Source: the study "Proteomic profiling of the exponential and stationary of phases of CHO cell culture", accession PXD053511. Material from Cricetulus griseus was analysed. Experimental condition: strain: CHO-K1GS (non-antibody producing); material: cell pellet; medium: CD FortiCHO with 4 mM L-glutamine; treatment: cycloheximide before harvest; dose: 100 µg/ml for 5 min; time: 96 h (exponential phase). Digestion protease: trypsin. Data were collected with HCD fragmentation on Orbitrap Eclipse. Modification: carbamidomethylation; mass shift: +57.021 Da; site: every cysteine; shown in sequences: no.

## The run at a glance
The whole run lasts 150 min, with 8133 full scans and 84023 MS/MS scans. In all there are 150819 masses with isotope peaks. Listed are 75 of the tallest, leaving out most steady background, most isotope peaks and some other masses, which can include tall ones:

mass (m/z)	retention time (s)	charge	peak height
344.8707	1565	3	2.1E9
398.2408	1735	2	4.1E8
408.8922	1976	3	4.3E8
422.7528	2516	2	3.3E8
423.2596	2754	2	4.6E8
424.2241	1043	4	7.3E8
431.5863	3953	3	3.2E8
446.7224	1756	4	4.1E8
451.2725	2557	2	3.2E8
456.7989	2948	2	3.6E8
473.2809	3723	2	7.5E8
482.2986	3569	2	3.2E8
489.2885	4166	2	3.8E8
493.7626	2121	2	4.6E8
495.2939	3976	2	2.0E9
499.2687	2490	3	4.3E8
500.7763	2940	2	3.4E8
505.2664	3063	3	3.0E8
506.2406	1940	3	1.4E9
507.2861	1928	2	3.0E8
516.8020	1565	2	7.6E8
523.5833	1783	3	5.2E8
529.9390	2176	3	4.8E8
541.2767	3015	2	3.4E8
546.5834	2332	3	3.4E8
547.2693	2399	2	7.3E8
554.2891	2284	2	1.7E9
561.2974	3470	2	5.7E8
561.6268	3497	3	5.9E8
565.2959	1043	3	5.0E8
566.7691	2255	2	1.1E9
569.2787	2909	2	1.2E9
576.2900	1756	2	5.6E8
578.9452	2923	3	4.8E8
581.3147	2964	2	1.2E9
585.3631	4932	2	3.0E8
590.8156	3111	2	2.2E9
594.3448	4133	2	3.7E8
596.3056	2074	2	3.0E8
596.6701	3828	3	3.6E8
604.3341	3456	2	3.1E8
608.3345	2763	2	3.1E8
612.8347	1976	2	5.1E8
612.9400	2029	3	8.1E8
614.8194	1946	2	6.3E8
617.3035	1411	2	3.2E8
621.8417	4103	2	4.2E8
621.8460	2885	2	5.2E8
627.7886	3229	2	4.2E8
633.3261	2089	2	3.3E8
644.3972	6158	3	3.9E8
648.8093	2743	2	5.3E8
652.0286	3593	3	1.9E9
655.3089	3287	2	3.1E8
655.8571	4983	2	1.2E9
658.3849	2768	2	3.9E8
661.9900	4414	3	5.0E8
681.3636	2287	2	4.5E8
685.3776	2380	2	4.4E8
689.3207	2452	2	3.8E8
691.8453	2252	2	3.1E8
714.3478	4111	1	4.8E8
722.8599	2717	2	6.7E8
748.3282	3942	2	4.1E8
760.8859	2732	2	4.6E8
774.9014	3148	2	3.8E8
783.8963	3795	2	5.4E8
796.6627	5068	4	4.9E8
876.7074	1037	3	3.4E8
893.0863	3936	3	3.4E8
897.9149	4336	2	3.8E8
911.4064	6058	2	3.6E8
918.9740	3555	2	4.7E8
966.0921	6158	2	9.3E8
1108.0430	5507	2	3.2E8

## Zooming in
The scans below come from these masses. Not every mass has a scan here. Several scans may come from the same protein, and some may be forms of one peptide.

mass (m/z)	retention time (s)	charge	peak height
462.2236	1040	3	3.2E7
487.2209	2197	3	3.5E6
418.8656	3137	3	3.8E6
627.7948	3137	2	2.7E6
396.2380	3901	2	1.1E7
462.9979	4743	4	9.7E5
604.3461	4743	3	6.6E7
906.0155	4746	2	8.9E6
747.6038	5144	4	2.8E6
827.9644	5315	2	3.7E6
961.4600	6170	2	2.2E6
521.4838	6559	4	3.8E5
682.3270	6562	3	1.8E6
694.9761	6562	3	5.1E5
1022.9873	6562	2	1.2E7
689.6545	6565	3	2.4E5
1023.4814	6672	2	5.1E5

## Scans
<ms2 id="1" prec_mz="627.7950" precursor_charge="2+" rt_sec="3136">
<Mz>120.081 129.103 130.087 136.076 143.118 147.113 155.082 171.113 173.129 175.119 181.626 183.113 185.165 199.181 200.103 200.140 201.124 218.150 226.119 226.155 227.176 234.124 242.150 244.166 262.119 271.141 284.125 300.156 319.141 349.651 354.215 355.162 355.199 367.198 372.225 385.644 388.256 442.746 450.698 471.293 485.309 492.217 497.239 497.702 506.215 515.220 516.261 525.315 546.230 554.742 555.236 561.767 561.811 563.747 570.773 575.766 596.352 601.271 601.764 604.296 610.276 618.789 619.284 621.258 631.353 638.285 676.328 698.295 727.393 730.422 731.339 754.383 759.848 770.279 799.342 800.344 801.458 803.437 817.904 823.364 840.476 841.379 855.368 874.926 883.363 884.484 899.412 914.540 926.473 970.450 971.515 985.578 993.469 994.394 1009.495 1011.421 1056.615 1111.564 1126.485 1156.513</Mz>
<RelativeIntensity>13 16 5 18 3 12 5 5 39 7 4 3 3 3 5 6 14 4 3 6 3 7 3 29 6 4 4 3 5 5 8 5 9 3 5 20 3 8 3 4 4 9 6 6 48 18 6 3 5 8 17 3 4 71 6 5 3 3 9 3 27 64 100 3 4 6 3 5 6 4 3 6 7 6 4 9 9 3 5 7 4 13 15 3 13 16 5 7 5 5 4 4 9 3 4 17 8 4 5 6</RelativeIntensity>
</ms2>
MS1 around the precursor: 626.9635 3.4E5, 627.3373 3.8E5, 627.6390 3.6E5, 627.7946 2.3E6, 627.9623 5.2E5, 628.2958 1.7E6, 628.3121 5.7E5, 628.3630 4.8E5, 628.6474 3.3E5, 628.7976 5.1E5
Peaks accounted for:
147.113 → y1 +K
244.166 → y2 +P
372.225 → y3 +Q
485.309 → y4 +I
638.285 → y5 +D[Cation:Ca]
823.364 → y7 +GQ
993.469 → y9 +GI
497.239 → y9²⁺
570.773 → y10²⁺ +F
262.119 → b2 +NF
319.141 → b3 +G
770.279 → b7
883.363 → b8 +I
1011.421 → b9 +Q
129.103 → y1-H2O
130.087 → y1-NH3
226.155 → y2-H2O
354.215 → y3-H2O
355.199 → y3-NH3
621.258 → y5-NH3
561.767 → y10-H2O²⁺
994.394 → b9-NH3
234.124 → a2
855.368 → a8
618.789 → precursor-H2O²⁺
619.284 → precursor-NH3²⁺
120.081 → imm(F)
Sequence: NFGIGQDIQPK, carrying a calcium ion in place of two protons (+37.947 Da) at an undetermined site 0.90
Protein: 60S ribosomal protein L7a (LOC100763972, A0A8C2LK85)

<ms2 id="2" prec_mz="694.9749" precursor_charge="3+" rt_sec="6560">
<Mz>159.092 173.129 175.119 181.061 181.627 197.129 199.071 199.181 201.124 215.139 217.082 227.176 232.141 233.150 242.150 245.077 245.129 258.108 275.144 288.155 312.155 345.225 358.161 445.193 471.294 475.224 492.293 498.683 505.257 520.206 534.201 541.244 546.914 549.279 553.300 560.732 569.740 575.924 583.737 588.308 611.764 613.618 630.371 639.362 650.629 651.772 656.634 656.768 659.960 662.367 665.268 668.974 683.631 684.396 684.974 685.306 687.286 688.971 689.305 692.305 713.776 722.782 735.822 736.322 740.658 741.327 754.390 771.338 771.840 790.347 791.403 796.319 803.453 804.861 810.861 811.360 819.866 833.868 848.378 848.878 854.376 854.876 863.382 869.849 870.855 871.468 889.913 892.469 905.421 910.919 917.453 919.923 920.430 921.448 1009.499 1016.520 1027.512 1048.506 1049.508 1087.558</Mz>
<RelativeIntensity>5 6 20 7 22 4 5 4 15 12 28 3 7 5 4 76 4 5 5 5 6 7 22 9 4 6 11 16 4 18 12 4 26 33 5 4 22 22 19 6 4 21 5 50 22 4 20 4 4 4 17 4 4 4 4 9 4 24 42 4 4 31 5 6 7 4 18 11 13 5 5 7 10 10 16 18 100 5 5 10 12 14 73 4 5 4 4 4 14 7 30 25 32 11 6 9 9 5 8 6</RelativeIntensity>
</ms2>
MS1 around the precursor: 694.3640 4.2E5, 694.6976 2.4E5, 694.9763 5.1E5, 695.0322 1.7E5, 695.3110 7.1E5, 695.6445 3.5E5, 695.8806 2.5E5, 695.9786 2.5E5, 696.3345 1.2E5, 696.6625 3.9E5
Peaks accounted for: nothing assigned
Sequence: no confident match

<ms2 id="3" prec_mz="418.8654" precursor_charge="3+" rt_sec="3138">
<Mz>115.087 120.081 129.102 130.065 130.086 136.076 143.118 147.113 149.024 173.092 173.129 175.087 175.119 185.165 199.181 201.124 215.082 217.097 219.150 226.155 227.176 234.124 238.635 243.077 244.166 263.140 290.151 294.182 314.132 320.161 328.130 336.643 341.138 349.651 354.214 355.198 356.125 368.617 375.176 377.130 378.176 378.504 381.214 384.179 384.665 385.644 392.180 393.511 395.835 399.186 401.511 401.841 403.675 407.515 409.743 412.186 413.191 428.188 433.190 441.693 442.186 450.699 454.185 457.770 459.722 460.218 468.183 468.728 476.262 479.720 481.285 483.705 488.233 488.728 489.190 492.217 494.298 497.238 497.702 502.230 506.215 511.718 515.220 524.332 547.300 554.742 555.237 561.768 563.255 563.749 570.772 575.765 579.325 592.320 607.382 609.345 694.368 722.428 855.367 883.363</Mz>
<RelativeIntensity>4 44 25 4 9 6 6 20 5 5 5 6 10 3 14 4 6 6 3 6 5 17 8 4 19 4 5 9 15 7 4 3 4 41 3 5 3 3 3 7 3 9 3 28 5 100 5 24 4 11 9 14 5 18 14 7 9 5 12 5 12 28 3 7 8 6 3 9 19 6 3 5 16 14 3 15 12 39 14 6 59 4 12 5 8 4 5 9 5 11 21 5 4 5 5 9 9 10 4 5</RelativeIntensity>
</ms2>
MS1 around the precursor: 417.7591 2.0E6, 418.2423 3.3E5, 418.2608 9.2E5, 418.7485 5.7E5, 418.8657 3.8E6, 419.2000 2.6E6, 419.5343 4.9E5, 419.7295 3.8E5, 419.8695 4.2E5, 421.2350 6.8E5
The same neutral mass as scan 1, in a different charge state and at about the same time. Shared peaks include scan 1's b8, y1, y2, y9²⁺ and y10²⁺.
Peaks accounted for:
147.113 → y1 +K
244.166 → y2 +P
412.186 → y7²⁺
468.728 → y8²⁺ +I
497.238 → y9²⁺ +G
570.772 → y10²⁺ +F
883.363 → b8
129.102 → y1-H2O
130.086 → y1-NH3
226.155 → y2-H2O
354.214 → y3-H2O
355.198 → y3-NH3
403.675 → y7-NH3²⁺
459.722 → y8-H2O²⁺
460.218 → y8-NH3²⁺
488.233 → y9-H2O²⁺
488.728 → y9-NH3²⁺
561.768 → y10-H2O²⁺
234.124 → a2
855.367 → a8
413.191 → precursor-NH3³⁺
120.081 → imm(F)
Sequence: NFGIGQDIQPK with a calcium ion in place of two protons (+37.947 Da) (unlocalised) 0.90
Protein: 60S ribosomal protein L7a (LOC100763972, A0A8C2LK85)

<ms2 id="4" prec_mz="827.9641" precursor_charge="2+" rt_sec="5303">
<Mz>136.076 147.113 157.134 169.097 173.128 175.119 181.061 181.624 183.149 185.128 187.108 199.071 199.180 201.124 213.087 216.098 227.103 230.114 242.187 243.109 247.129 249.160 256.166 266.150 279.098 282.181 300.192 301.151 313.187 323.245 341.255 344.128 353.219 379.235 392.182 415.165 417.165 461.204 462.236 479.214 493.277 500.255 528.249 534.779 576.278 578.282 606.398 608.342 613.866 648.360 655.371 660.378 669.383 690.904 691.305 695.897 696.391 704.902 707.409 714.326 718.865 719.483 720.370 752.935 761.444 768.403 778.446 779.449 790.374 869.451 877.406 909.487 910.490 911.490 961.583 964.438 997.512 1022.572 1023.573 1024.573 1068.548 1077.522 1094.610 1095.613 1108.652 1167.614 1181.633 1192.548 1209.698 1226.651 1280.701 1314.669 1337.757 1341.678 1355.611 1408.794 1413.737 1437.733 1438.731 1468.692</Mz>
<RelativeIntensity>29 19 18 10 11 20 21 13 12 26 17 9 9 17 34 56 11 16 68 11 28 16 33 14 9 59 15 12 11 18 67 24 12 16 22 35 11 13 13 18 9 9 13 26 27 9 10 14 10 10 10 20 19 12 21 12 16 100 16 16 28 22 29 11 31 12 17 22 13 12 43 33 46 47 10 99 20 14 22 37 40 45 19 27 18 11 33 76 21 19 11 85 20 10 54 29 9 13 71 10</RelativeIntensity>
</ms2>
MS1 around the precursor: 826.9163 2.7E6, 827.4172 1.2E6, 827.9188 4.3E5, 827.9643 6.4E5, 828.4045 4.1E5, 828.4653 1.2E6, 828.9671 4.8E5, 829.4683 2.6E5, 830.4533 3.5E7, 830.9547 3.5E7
Peaks accounted for:
247.129 → y2 +LD
1314.669 → y12
1413.737 → y13 +V
242.187 → b2 +LK
341.255 → b3 +V
606.398 → b6 +PPA
719.483 → b7 +I
961.583 → b9 +NQ
1108.652 → b10 +F
1209.698 → b11 +T
1337.757 → b12 +Q
669.383 → b12²⁺
1408.794 → b13 +A
704.902 → b13²⁺
761.444 → b14²⁺ +L
323.245 → b3-H2O
660.378 → b12-H2O²⁺
695.897 → b13-H2O²⁺
696.391 → b13-NH3²⁺
752.935 → b14-NH3²⁺
266.150 → PPA internal
282.181 → PAI internal
301.151 → TQA internal
313.187 → QAL internal
379.235 → PPAI internal
493.277 → PPAIN internal
Sequence: LKVPPAINQFTQALD 0.99
Protein: 60S ribosomal protein L7a (LOC100763972, A0A8C2LK85)

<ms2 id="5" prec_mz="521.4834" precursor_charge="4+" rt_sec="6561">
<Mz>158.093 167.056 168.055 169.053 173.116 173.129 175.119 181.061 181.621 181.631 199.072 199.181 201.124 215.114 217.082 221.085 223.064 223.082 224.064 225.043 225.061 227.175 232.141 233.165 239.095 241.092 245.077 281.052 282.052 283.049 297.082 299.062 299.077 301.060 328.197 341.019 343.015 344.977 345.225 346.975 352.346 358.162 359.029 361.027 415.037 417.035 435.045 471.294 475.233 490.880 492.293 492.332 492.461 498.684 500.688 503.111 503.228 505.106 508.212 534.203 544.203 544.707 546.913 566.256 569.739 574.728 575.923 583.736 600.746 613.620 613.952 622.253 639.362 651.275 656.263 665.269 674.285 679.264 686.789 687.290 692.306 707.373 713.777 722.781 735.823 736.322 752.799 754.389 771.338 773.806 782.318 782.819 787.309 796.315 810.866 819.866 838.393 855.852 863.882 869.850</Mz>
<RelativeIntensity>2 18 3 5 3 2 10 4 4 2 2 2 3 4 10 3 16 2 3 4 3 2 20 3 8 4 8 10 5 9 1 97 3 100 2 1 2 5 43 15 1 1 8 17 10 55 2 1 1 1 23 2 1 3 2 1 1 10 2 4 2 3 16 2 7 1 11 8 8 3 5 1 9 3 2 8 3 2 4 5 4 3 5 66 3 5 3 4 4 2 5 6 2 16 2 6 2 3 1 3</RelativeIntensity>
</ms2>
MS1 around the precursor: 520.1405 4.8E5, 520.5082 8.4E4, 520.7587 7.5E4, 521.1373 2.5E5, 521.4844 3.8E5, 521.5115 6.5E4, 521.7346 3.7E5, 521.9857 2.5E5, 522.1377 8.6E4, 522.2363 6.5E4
Peaks accounted for:
175.119 → y1 +R
232.141 → y2 +G
345.225 → y3 +I
173.116 → y3²⁺
492.293 → y4 +F
639.362 → y5 +F
692.306 → y12²⁺
735.823 → y13²⁺ +S
771.338 → y14²⁺ +A
819.866 → y15²⁺ +P
245.077 → b2 +DE
358.162 → b3 +L
158.093 → y1-NH3
215.114 → y2-NH3
328.197 → y3-NH3
810.866 → y15-H2O²⁺
217.082 → a2
736.322 → y13²⁺ isotope
Sequence: DELSPASSGNAVYDFFIGR and a calcium ion in place of two protons (+37.947 Da), position not fixed by the fragments 0.90
Protein: Delta(14)-sterol reductase LBR (Lbr, G3GRA0)

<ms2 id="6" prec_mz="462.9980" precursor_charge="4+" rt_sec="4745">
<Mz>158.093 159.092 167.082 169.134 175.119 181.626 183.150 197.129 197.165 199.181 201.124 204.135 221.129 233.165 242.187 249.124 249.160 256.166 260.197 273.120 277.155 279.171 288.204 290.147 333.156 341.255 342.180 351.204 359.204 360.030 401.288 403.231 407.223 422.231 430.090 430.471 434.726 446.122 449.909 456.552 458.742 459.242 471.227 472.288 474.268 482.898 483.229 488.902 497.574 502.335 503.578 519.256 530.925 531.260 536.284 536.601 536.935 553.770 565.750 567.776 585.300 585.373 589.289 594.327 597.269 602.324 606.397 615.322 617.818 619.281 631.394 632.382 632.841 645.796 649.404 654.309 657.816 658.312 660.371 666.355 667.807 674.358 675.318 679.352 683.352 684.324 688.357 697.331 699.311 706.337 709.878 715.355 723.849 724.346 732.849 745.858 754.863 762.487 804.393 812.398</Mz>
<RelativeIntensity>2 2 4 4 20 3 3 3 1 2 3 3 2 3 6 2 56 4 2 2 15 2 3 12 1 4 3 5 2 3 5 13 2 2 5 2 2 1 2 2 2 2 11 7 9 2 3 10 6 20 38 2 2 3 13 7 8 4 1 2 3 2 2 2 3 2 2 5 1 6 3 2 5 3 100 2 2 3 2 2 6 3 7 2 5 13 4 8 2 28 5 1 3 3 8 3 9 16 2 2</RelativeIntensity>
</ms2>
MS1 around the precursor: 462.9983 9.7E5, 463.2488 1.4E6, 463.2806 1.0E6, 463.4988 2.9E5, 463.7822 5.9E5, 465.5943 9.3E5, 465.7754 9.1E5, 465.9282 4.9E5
Peaks accounted for: nothing assigned
Sequence: none found

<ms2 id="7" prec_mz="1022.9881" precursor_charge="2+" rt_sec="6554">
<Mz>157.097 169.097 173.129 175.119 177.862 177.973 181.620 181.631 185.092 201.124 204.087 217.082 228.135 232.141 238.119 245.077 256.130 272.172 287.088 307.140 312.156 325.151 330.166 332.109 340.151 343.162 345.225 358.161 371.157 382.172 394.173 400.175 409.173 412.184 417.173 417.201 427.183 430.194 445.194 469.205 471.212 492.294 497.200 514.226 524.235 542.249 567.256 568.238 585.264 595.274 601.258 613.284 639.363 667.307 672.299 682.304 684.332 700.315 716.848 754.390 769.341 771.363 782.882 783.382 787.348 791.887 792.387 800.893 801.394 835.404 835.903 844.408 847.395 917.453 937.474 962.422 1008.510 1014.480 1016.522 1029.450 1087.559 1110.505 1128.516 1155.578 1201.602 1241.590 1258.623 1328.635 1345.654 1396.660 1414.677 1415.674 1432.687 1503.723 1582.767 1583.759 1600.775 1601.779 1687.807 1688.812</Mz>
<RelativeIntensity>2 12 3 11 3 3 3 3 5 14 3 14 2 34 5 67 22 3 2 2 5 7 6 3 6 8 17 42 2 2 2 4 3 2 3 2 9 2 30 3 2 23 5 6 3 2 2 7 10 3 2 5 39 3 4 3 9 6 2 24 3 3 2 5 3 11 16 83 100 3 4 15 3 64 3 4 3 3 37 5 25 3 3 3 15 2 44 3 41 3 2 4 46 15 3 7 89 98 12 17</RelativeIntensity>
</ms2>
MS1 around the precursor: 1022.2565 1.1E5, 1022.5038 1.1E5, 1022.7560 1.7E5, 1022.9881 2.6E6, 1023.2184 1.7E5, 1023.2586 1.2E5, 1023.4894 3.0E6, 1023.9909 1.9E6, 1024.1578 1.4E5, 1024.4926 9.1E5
Relative to scan 5, the neutral mass is about 37.94 Da lighter. The peaks in common include scan 5's b2, b3, y1, y2, y3, y4 and y5. Moved by the same mass, divided by the ion's charge: scan 5's y13²⁺ to 716.848, y15²⁺ to 800.893.
Peaks accounted for:
175.119 → y1 +R
232.141 → y2 +G
345.225 → y3 +I
492.294 → y4 +F
639.363 → y5 +F
754.390 → y6 +D
917.453 → y7 +Y
1016.522 → y8 +V
1087.559 → y9 +A
1201.602 → y10 +N
1258.623 → y11 +G
1345.654 → y12 +S
1432.687 → y13 +S
716.848 → y13²⁺
1503.723 → y14 +A
1600.775 → y15 +P
800.893 → y15²⁺
1687.807 → y16 +S
844.408 → y16²⁺
245.077 → b2 +DE
358.161 → b3 +L
445.194 → b4 +S
542.249 → b5 +P
613.284 → b6 +A
700.315 → b7 +S
787.348 → b8 +S
1029.450 → b11 +GNA
1128.516 → b12 +V
1241.590 → y11-NH3
1328.635 → y12-NH3
1414.677 → y13-H2O
1582.767 → y15-H2O
1583.759 → y15-NH3
791.887 → y15-H2O²⁺
792.387 → y15-NH3²⁺
835.404 → y16-H2O²⁺
835.903 → y16-NH3²⁺
340.151 → b3-H2O
427.183 → b4-H2O
524.235 → b5-H2O
595.274 → b6-H2O
682.304 → b7-H2O
769.341 → b8-H2O
1110.505 → b12-H2O
217.082 → a2
330.166 → a3
417.201 → a4
1014.480 → precursor-NH3²⁺
157.097 → SP-CO internal
169.097 → PA internal
173.129 → LS-CO internal
185.092 → SP internal
201.124 → LS internal
238.119 → SPA-H2O internal
256.130 → SPA internal
343.162 → SPAS internal
514.226 → PASSGN internal
801.394 → y15²⁺ isotope
1415.674 → y13-H2O isotope
1601.779 → y15 isotope
1688.812 → y16 isotope
Sequence: DELSPASSGNAVYDFFIGR 0.99
Protein: Delta(14)-sterol reductase LBR (Lbr, G3GRA0)

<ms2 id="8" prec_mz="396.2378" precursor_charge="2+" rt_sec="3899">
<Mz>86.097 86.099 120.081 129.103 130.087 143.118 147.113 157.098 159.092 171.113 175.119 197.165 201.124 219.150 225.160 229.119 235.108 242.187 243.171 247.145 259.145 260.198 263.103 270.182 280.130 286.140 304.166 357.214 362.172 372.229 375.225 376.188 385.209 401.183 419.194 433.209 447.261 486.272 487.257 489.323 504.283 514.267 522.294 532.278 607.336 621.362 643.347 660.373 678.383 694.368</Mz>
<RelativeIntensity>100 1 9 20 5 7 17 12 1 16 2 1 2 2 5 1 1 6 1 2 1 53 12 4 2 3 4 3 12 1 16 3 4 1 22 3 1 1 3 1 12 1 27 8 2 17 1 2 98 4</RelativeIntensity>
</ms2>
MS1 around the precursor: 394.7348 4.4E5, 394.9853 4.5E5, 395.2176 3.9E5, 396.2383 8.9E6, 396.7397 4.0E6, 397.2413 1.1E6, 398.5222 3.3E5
Peaks accounted for:
147.113 → y1 +K
260.198 → y2 +L
375.225 → y3 +D
522.294 → y4 +F
621.362 → y5 +V
678.383 → y6 +G
171.113 → b2 +IG
270.182 → b3 +V
532.278 → b5 +FD
129.103 → y1-H2O
130.087 → y1-NH3
243.171 → y2-NH3
357.214 → y3-H2O
504.283 → y4-H2O
660.373 → y6-H2O
514.267 → b5-H2O
143.118 → a2
242.187 → a3
157.098 → GV internal
201.124 → DL-CO internal
219.150 → VF-CO internal
229.119 → DL internal
235.108 → FD-CO internal
247.145 → VF internal
263.103 → FD internal
304.166 → GVF internal
362.172 → VFD internal
376.188 → FDL internal
419.194 → GVFD internal
86.097 → imm(L/I)
120.081 → imm(F)
Sequence: IGVFDLK 0.99
Protein: Delta(14)-sterol reductase LBR (Lbr, G3GRA0)

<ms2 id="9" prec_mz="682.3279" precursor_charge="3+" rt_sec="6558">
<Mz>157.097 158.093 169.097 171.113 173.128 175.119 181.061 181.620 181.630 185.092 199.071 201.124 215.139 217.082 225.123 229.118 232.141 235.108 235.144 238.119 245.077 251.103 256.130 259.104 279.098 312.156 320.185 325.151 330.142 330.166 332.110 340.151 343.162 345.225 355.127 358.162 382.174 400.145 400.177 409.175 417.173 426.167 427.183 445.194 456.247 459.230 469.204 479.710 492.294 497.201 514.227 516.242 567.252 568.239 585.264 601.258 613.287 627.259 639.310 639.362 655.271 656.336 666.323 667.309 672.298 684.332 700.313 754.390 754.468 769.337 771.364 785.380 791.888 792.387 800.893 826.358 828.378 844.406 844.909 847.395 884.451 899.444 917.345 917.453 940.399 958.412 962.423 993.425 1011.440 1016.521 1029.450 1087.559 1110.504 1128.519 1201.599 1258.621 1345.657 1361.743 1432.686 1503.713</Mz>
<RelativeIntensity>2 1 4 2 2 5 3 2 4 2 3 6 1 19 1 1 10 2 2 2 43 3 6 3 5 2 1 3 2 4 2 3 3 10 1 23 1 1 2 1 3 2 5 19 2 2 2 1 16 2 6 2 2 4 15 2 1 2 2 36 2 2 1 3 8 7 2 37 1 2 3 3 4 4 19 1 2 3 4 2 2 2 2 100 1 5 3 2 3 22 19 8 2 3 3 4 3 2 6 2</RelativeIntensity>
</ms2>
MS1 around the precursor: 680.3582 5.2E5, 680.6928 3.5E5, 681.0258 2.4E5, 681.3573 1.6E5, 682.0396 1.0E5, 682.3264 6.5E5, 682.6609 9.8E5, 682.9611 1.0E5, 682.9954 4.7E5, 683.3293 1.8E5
Same neutral mass as scan 7, at another charge and at about the same time. Shared peaks include scan 7's y9, y10, y11, y12, y13, y14, y15²⁺ and y16²⁺.
Peaks accounted for:
175.119 → y1 +R
232.141 → y2 +G
345.225 → y3 +I
492.294 → y4 +F
639.362 → y5 +F
320.185 → y5²⁺
754.390 → y6 +D
917.453 → y7 +Y
459.230 → y7²⁺
1016.521 → y8 +V
1087.559 → y9 +A
1201.599 → y10 +N
1258.621 → y11 +G
1345.657 → y12 +S
1432.686 → y13 +S
1503.713 → y14 +A
800.893 → y15²⁺ +P
844.406 → y16²⁺ +S
245.077 → b2 +DE
358.162 → b3 +L
445.194 → b4 +S
613.287 → b6 +PA
700.313 → b7 +S
958.412 → b10 +SGN
1029.450 → b11 +A
1128.519 → b12 +V
158.093 → y1-NH3
899.444 → y7-H2O
791.888 → y15-H2O²⁺
792.387 → y15-NH3²⁺
340.151 → b3-H2O
427.183 → b4-H2O
769.337 → b8-H2O
826.358 → b9-H2O
940.399 → b10-H2O
1011.440 → b11-H2O
1110.504 → b12-H2O
217.082 → a2
330.166 → a3
157.097 → SP-CO internal
169.097 → PA internal
171.113 → AV internal
173.128 → LS-CO internal
185.092 → SP internal
201.124 → LS internal
238.119 → SPA-H2O internal
251.103 → YD-CO internal
256.130 → SPA internal
259.104 → SGN internal
279.098 → YD internal
330.142 → SGNA internal
343.162 → SPAS internal
426.167 → YDF internal
514.227 → PASSGN internal
844.909 → y16²⁺ isotope
Sequence: DELSPASSGNAVYDFFIGR 0.99
Protein: Delta(14)-sterol reductase LBR (Lbr, G3GRA0)

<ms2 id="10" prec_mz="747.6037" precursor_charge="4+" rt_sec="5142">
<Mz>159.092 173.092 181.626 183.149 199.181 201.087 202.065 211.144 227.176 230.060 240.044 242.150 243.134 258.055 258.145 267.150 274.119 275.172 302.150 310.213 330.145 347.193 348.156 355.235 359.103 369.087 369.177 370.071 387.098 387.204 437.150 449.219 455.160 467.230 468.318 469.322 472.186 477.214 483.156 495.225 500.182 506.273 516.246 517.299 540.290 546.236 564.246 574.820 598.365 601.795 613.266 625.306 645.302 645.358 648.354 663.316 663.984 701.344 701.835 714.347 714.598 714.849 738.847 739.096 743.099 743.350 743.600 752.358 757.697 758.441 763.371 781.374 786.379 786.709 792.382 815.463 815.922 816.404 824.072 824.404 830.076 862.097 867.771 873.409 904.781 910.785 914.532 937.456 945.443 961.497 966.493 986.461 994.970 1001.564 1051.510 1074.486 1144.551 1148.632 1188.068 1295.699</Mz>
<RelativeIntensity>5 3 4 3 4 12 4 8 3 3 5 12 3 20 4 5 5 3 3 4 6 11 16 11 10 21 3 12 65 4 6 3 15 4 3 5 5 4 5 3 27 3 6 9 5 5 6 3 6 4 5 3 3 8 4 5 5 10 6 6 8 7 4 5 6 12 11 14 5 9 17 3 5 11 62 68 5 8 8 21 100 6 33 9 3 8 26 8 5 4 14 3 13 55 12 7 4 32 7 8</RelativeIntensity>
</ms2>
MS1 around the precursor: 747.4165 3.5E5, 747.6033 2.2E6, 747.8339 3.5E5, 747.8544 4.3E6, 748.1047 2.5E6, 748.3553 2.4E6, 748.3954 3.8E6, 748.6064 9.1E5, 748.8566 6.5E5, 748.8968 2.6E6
Peaks accounted for: nothing assigned
Sequence: no confident match
Part of the spectrum fits: EAFFSVGLQGIAEK [z=2] - b2 201.087, y3 347.193, b3 348.156, b4 495.225, y5 517.299, y6 645.358, y7 758.441, y8 815.463, y9 914.532, y10 1001.564, y11 1148.632, y12 1295.699

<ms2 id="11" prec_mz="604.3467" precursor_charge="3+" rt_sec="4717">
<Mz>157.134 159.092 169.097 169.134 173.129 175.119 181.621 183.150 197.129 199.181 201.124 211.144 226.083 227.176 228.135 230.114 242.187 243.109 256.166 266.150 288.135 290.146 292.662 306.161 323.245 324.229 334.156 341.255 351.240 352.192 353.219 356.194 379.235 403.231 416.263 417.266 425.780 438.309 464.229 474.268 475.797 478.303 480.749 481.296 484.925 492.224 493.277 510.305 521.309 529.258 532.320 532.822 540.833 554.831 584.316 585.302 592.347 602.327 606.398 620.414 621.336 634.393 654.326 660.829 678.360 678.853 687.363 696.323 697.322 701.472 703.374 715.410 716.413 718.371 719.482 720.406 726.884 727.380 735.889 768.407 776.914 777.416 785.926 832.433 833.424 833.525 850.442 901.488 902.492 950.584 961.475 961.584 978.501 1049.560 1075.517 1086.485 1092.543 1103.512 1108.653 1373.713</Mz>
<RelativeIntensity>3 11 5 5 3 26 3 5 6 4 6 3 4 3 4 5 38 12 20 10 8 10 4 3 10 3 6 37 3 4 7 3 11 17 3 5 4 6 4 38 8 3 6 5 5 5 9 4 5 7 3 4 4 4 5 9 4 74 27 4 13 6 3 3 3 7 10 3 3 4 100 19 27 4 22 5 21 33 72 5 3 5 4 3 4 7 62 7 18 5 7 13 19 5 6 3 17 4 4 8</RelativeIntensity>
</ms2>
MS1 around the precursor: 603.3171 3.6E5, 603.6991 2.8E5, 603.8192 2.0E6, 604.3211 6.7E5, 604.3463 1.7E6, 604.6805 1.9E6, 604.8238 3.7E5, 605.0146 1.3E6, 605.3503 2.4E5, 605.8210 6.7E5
Compared with scan 4, the neutral mass is about 156.10 Da heavier. The peaks in common include that scan's b2, b3, b6, b7, b9 and b10. Moved by the same mass: scan 4's y2 to 403.231 (y3 here).
Peaks accounted for:
175.119 → y1 +R
290.146 → y2 +D
403.231 → y3 +L
474.268 → y4 +A
602.327 → y5 +Q
703.374 → y6 +T
352.192 → y6²⁺
850.442 → y7 +F
978.501 → y8 +Q
1092.543 → y9 +N
1373.713 → y12 +PAI
687.363 → y12²⁺
735.889 → y13²⁺ +P
242.187 → b2 +LK
341.255 → b3 +V
438.309 → b4 +P
606.398 → b6 +PA
719.482 → b7 +I
833.525 → b8 +N
417.266 → b8²⁺
961.584 → b9 +Q
481.296 → b9²⁺
1108.653 → b10 +F
554.831 → b10²⁺
584.316 → y5-H2O
585.302 → y5-NH3
292.662 → y5-H2O²⁺
832.433 → y7-H2O
833.424 → y7-NH3
961.475 → y8-NH3
480.749 → y8-H2O²⁺
1075.517 → y9-NH3
678.360 → y12-H2O²⁺
678.853 → y12-NH3²⁺
726.884 → y13-H2O²⁺
727.380 → y13-NH3²⁺
776.914 → y14-NH3²⁺
323.245 → b3-H2O
324.229 → b3-NH3
211.144 → b4-NH3²⁺
701.472 → b7-H2O
351.240 → b7-H2O²⁺
169.097 → PA internal
169.134 → VP-CO internal
197.129 → VP internal
228.135 → IN internal
230.114 → TQ internal
243.109 → NQ internal
266.150 → PPA internal
356.194 → INQ internal
379.235 → PPAI internal
493.277 → PPAIN internal
621.336 → PPAINQ internal
777.416 → y14-NH3²⁺ isotope
Sequence: LKVPPAINQFTQALDR 0.99
Protein: 60S ribosomal protein L7a (LOC100763972, A0A8C2LK85)

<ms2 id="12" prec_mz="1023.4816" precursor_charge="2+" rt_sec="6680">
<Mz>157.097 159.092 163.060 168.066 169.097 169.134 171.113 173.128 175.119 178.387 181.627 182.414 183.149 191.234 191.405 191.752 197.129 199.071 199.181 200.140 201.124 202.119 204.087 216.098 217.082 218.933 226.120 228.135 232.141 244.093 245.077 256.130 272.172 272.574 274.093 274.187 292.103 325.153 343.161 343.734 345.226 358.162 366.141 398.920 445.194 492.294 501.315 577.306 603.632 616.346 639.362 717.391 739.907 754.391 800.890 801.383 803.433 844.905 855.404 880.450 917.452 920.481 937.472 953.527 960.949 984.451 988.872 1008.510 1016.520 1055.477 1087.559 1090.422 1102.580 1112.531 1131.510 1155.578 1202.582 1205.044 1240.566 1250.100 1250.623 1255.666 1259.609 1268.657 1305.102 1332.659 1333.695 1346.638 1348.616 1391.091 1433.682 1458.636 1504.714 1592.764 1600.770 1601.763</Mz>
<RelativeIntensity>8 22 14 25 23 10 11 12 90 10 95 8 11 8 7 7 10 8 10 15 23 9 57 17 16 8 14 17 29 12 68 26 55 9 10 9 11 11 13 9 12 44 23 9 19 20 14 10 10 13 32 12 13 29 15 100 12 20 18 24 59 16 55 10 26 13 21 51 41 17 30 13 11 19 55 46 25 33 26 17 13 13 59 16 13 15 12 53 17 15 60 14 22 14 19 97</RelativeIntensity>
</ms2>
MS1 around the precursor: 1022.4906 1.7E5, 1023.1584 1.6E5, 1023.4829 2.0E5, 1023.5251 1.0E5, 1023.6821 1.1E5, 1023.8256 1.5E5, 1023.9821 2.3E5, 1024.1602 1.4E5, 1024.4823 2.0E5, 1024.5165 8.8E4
Relative to scan 9, the neutral mass is about 0.99 Da heavier. Shared peaks include that scan's y2, y3, y4, y5, y6, y7, y8 and y9. Shifted by that mass: that scan's y10 to 1202.582, y11 to 1259.609, y12 to 1346.638, y13 to 1433.682, y14 to 1504.714.
Peaks accounted for:
175.119 → y1 +R
232.141 → y2 +G
345.226 → y3 +I
492.294 → y4 +F
639.362 → y5 +F
754.391 → y6 +D
917.452 → y7 +Y
1016.520 → y8 +V
1087.559 → y9 +A
1202.582 → y10 +N[Deamidated]
1259.609 → y11 +G
1346.638 → y12 +S
1433.682 → y13 +S
1504.714 → y14 +A
1601.763 → y15 +P
801.383 → y15²⁺
844.905 → y16²⁺ +S
245.077 → b2 +DE
358.162 → b3 +L
445.194 → b4 +S
217.082 → a2
244.093 → GN[Deamidated]A internal
256.130 → SPA internal
343.161 → SPAS internal
Sequence: DELSPASSGN[Deamidated]AVYDFFIGR 0.99
Protein: Delta(14)-sterol reductase LBR (Lbr, G3GRA0)

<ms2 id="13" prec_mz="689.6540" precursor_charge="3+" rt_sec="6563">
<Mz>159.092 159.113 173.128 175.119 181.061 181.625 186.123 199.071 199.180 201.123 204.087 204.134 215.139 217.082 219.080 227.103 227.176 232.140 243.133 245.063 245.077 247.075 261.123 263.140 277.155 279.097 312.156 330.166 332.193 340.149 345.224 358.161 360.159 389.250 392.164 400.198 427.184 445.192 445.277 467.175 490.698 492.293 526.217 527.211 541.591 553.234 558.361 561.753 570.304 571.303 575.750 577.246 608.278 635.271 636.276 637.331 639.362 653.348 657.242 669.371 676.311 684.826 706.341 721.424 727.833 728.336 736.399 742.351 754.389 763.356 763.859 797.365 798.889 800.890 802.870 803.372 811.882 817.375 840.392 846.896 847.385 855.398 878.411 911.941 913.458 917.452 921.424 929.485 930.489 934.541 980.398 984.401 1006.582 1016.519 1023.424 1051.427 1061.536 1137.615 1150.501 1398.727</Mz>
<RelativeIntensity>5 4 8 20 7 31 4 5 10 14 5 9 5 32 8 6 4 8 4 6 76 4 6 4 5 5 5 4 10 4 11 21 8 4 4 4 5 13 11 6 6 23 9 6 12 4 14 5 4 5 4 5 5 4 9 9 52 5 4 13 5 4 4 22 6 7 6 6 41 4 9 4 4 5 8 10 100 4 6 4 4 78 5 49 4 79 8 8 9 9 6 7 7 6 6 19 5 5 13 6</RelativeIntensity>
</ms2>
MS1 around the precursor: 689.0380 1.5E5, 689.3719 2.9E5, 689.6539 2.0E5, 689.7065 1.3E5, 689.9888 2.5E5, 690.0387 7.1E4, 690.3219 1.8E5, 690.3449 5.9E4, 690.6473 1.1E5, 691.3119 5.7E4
Peaks accounted for: nothing assigned
Sequence: none found

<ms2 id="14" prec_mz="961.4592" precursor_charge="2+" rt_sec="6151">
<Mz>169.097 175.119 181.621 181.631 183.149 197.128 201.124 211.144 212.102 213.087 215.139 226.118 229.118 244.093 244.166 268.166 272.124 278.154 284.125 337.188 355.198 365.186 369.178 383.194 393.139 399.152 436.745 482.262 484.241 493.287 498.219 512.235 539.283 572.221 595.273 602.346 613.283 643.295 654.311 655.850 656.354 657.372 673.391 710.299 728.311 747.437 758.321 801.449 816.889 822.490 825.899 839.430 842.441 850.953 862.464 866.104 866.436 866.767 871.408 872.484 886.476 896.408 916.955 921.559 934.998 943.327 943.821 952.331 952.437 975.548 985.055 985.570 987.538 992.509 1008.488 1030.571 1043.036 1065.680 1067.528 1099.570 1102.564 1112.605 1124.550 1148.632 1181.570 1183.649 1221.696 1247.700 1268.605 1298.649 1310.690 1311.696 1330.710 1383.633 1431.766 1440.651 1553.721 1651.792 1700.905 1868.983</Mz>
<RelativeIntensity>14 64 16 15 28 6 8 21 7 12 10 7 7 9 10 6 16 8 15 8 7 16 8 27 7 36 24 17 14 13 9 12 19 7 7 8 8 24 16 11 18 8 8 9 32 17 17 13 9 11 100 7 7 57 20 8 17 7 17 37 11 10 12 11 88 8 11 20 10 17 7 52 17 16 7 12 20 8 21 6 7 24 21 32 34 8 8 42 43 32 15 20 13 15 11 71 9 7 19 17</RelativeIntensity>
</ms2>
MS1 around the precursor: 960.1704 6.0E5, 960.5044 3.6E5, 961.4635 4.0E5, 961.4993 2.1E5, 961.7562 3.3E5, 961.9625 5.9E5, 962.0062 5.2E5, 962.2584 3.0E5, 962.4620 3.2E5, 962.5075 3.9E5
Peaks accounted for:
278.154 → y2 +MK
365.186 → y3 +S
643.295 → y5 +FM
758.321 → y6 +D
871.408 → y7 +L
1067.528 → y9 +PV
1124.550 → y10 +G
1181.570 → y11 +G
1268.605 → y12 +S
1383.633 → y13 +D
1440.651 → y14 +G
825.899 → y16²⁺ +PL
272.124 → b3 +VGD
369.178 → b4 +P
482.262 → b5 +L
539.283 → b6 +G
654.311 → b7 +D
952.437 → b11
816.889 → y16-H2O²⁺
212.102 → GGP internal
268.166 → PLG internal
383.194 → GDPL internal
Sequence: VGDPLGDSGGPVLDFMSMK 0.99
Protein: Bromodomain-containing protein 9 (Brd9, A0A9J7FBE7)

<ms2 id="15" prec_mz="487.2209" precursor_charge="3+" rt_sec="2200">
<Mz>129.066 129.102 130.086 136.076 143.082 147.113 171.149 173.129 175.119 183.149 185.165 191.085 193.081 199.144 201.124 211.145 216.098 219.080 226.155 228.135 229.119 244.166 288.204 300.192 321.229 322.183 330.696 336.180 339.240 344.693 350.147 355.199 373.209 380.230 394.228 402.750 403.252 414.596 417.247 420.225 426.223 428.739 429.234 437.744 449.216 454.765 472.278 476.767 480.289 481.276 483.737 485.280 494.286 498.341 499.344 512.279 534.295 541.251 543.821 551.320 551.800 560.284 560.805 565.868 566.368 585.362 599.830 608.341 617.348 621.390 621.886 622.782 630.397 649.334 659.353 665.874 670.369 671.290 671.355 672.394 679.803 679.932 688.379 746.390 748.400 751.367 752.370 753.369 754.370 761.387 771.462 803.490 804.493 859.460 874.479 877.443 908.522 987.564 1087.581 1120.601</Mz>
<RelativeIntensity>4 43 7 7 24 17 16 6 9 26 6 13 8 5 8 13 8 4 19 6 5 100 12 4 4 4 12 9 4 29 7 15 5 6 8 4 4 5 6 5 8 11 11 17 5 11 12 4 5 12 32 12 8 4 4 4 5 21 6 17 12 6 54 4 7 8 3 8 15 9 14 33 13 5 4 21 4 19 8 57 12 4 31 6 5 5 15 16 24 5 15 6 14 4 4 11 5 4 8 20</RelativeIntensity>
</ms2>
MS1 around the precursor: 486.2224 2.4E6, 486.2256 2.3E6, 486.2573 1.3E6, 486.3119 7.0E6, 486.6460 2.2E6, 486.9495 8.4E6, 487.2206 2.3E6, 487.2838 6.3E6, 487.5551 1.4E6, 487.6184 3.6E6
Peaks accounted for:
175.119 → y1 +R
288.204 → y2 +I
417.247 → y3 +E
426.223 → y6²⁺ +RYD
483.737 → y7²⁺ +D
541.251 → y8²⁺ +D
622.782 → y9²⁺ +Y
679.803 → y10²⁺ +N
216.098 → b2 +TN
671.290 → y10-NH3²⁺
136.076 → imm(Y)
Sequence: TNYDDRYDEIR 0.90
Protein: 60S ribosomal protein L7a (LOC100763972, A0A8C2LK85) (or a close relative)
Likely interfering peptide: KPLPDHVSIVEPK [z=3] - y1 147.113, b2 226.155, y2 244.166, b3 339.240, y3 373.209, y4 472.278, b5 551.320, y5 585.362, y6 672.394, b6 688.379, y7 771.462, b8 874.479, y8 908.522, b9 987.564, y10 1120.601

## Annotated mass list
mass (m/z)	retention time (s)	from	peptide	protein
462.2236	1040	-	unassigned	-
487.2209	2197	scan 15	TNYDDRYDEIR	60S ribosomal protein L7a (A0A8C2LK85) (or a close relative)
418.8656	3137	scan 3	NFGIGQDIQPK with a calcium ion in place of two protons (+37.947 Da); the site is not settled	60S ribosomal protein L7a (A0A8C2LK85)
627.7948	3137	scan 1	NFGIGQDIQPK, carrying a calcium ion in place of two protons (+37.947 Da) at an undetermined site	60S ribosomal protein L7a (A0A8C2LK85)
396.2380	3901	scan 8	IGVFDLK	Lbr
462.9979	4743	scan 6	unassigned	-
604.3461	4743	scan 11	LKVPPAINQFTQALDR	60S ribosomal protein L7a (A0A8C2LK85)
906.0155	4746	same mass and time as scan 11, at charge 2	LKVPPAINQFTQALDR	60S ribosomal protein L7a (A0A8C2LK85)
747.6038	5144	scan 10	unassigned	-
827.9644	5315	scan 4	LKVPPAINQFTQALD	60S ribosomal protein L7a (A0A8C2LK85)
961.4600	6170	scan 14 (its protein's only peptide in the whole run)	VGDPLGDSGGPVLDFMSMK	Brd9 (rests on one peptide)
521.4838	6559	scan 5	DELSPASSGNAVYDFFIGR with a calcium ion in place of two protons (+37.947 Da); the site is not settled	Lbr
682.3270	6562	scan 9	DELSPASSGNAVYDFFIGR	Lbr
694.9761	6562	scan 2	unassigned	-
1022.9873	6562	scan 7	DELSPASSGNAVYDFFIGR	Lbr
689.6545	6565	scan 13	unassigned	-
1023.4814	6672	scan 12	DELSPASSGN[Deamidated]AVYDFFIGR	Lbr

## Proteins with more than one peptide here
- Scans 1, 3, 4, 11 and 15: 4 peptides of 60S ribosomal protein L7a (LOC100763972, A0A8C2LK85). These scans cover residues 42-52, 78-93 and 228-238 of its 270 residues. 1 of the peptides could also come from a close relative.
- Scans 5, 7, 8, 9 and 12: 2 peptides of Delta(14)-sterol reductase LBR (Lbr, G3GRA0). These scans cover residues 358-376 and 382-388 of its 619 residues.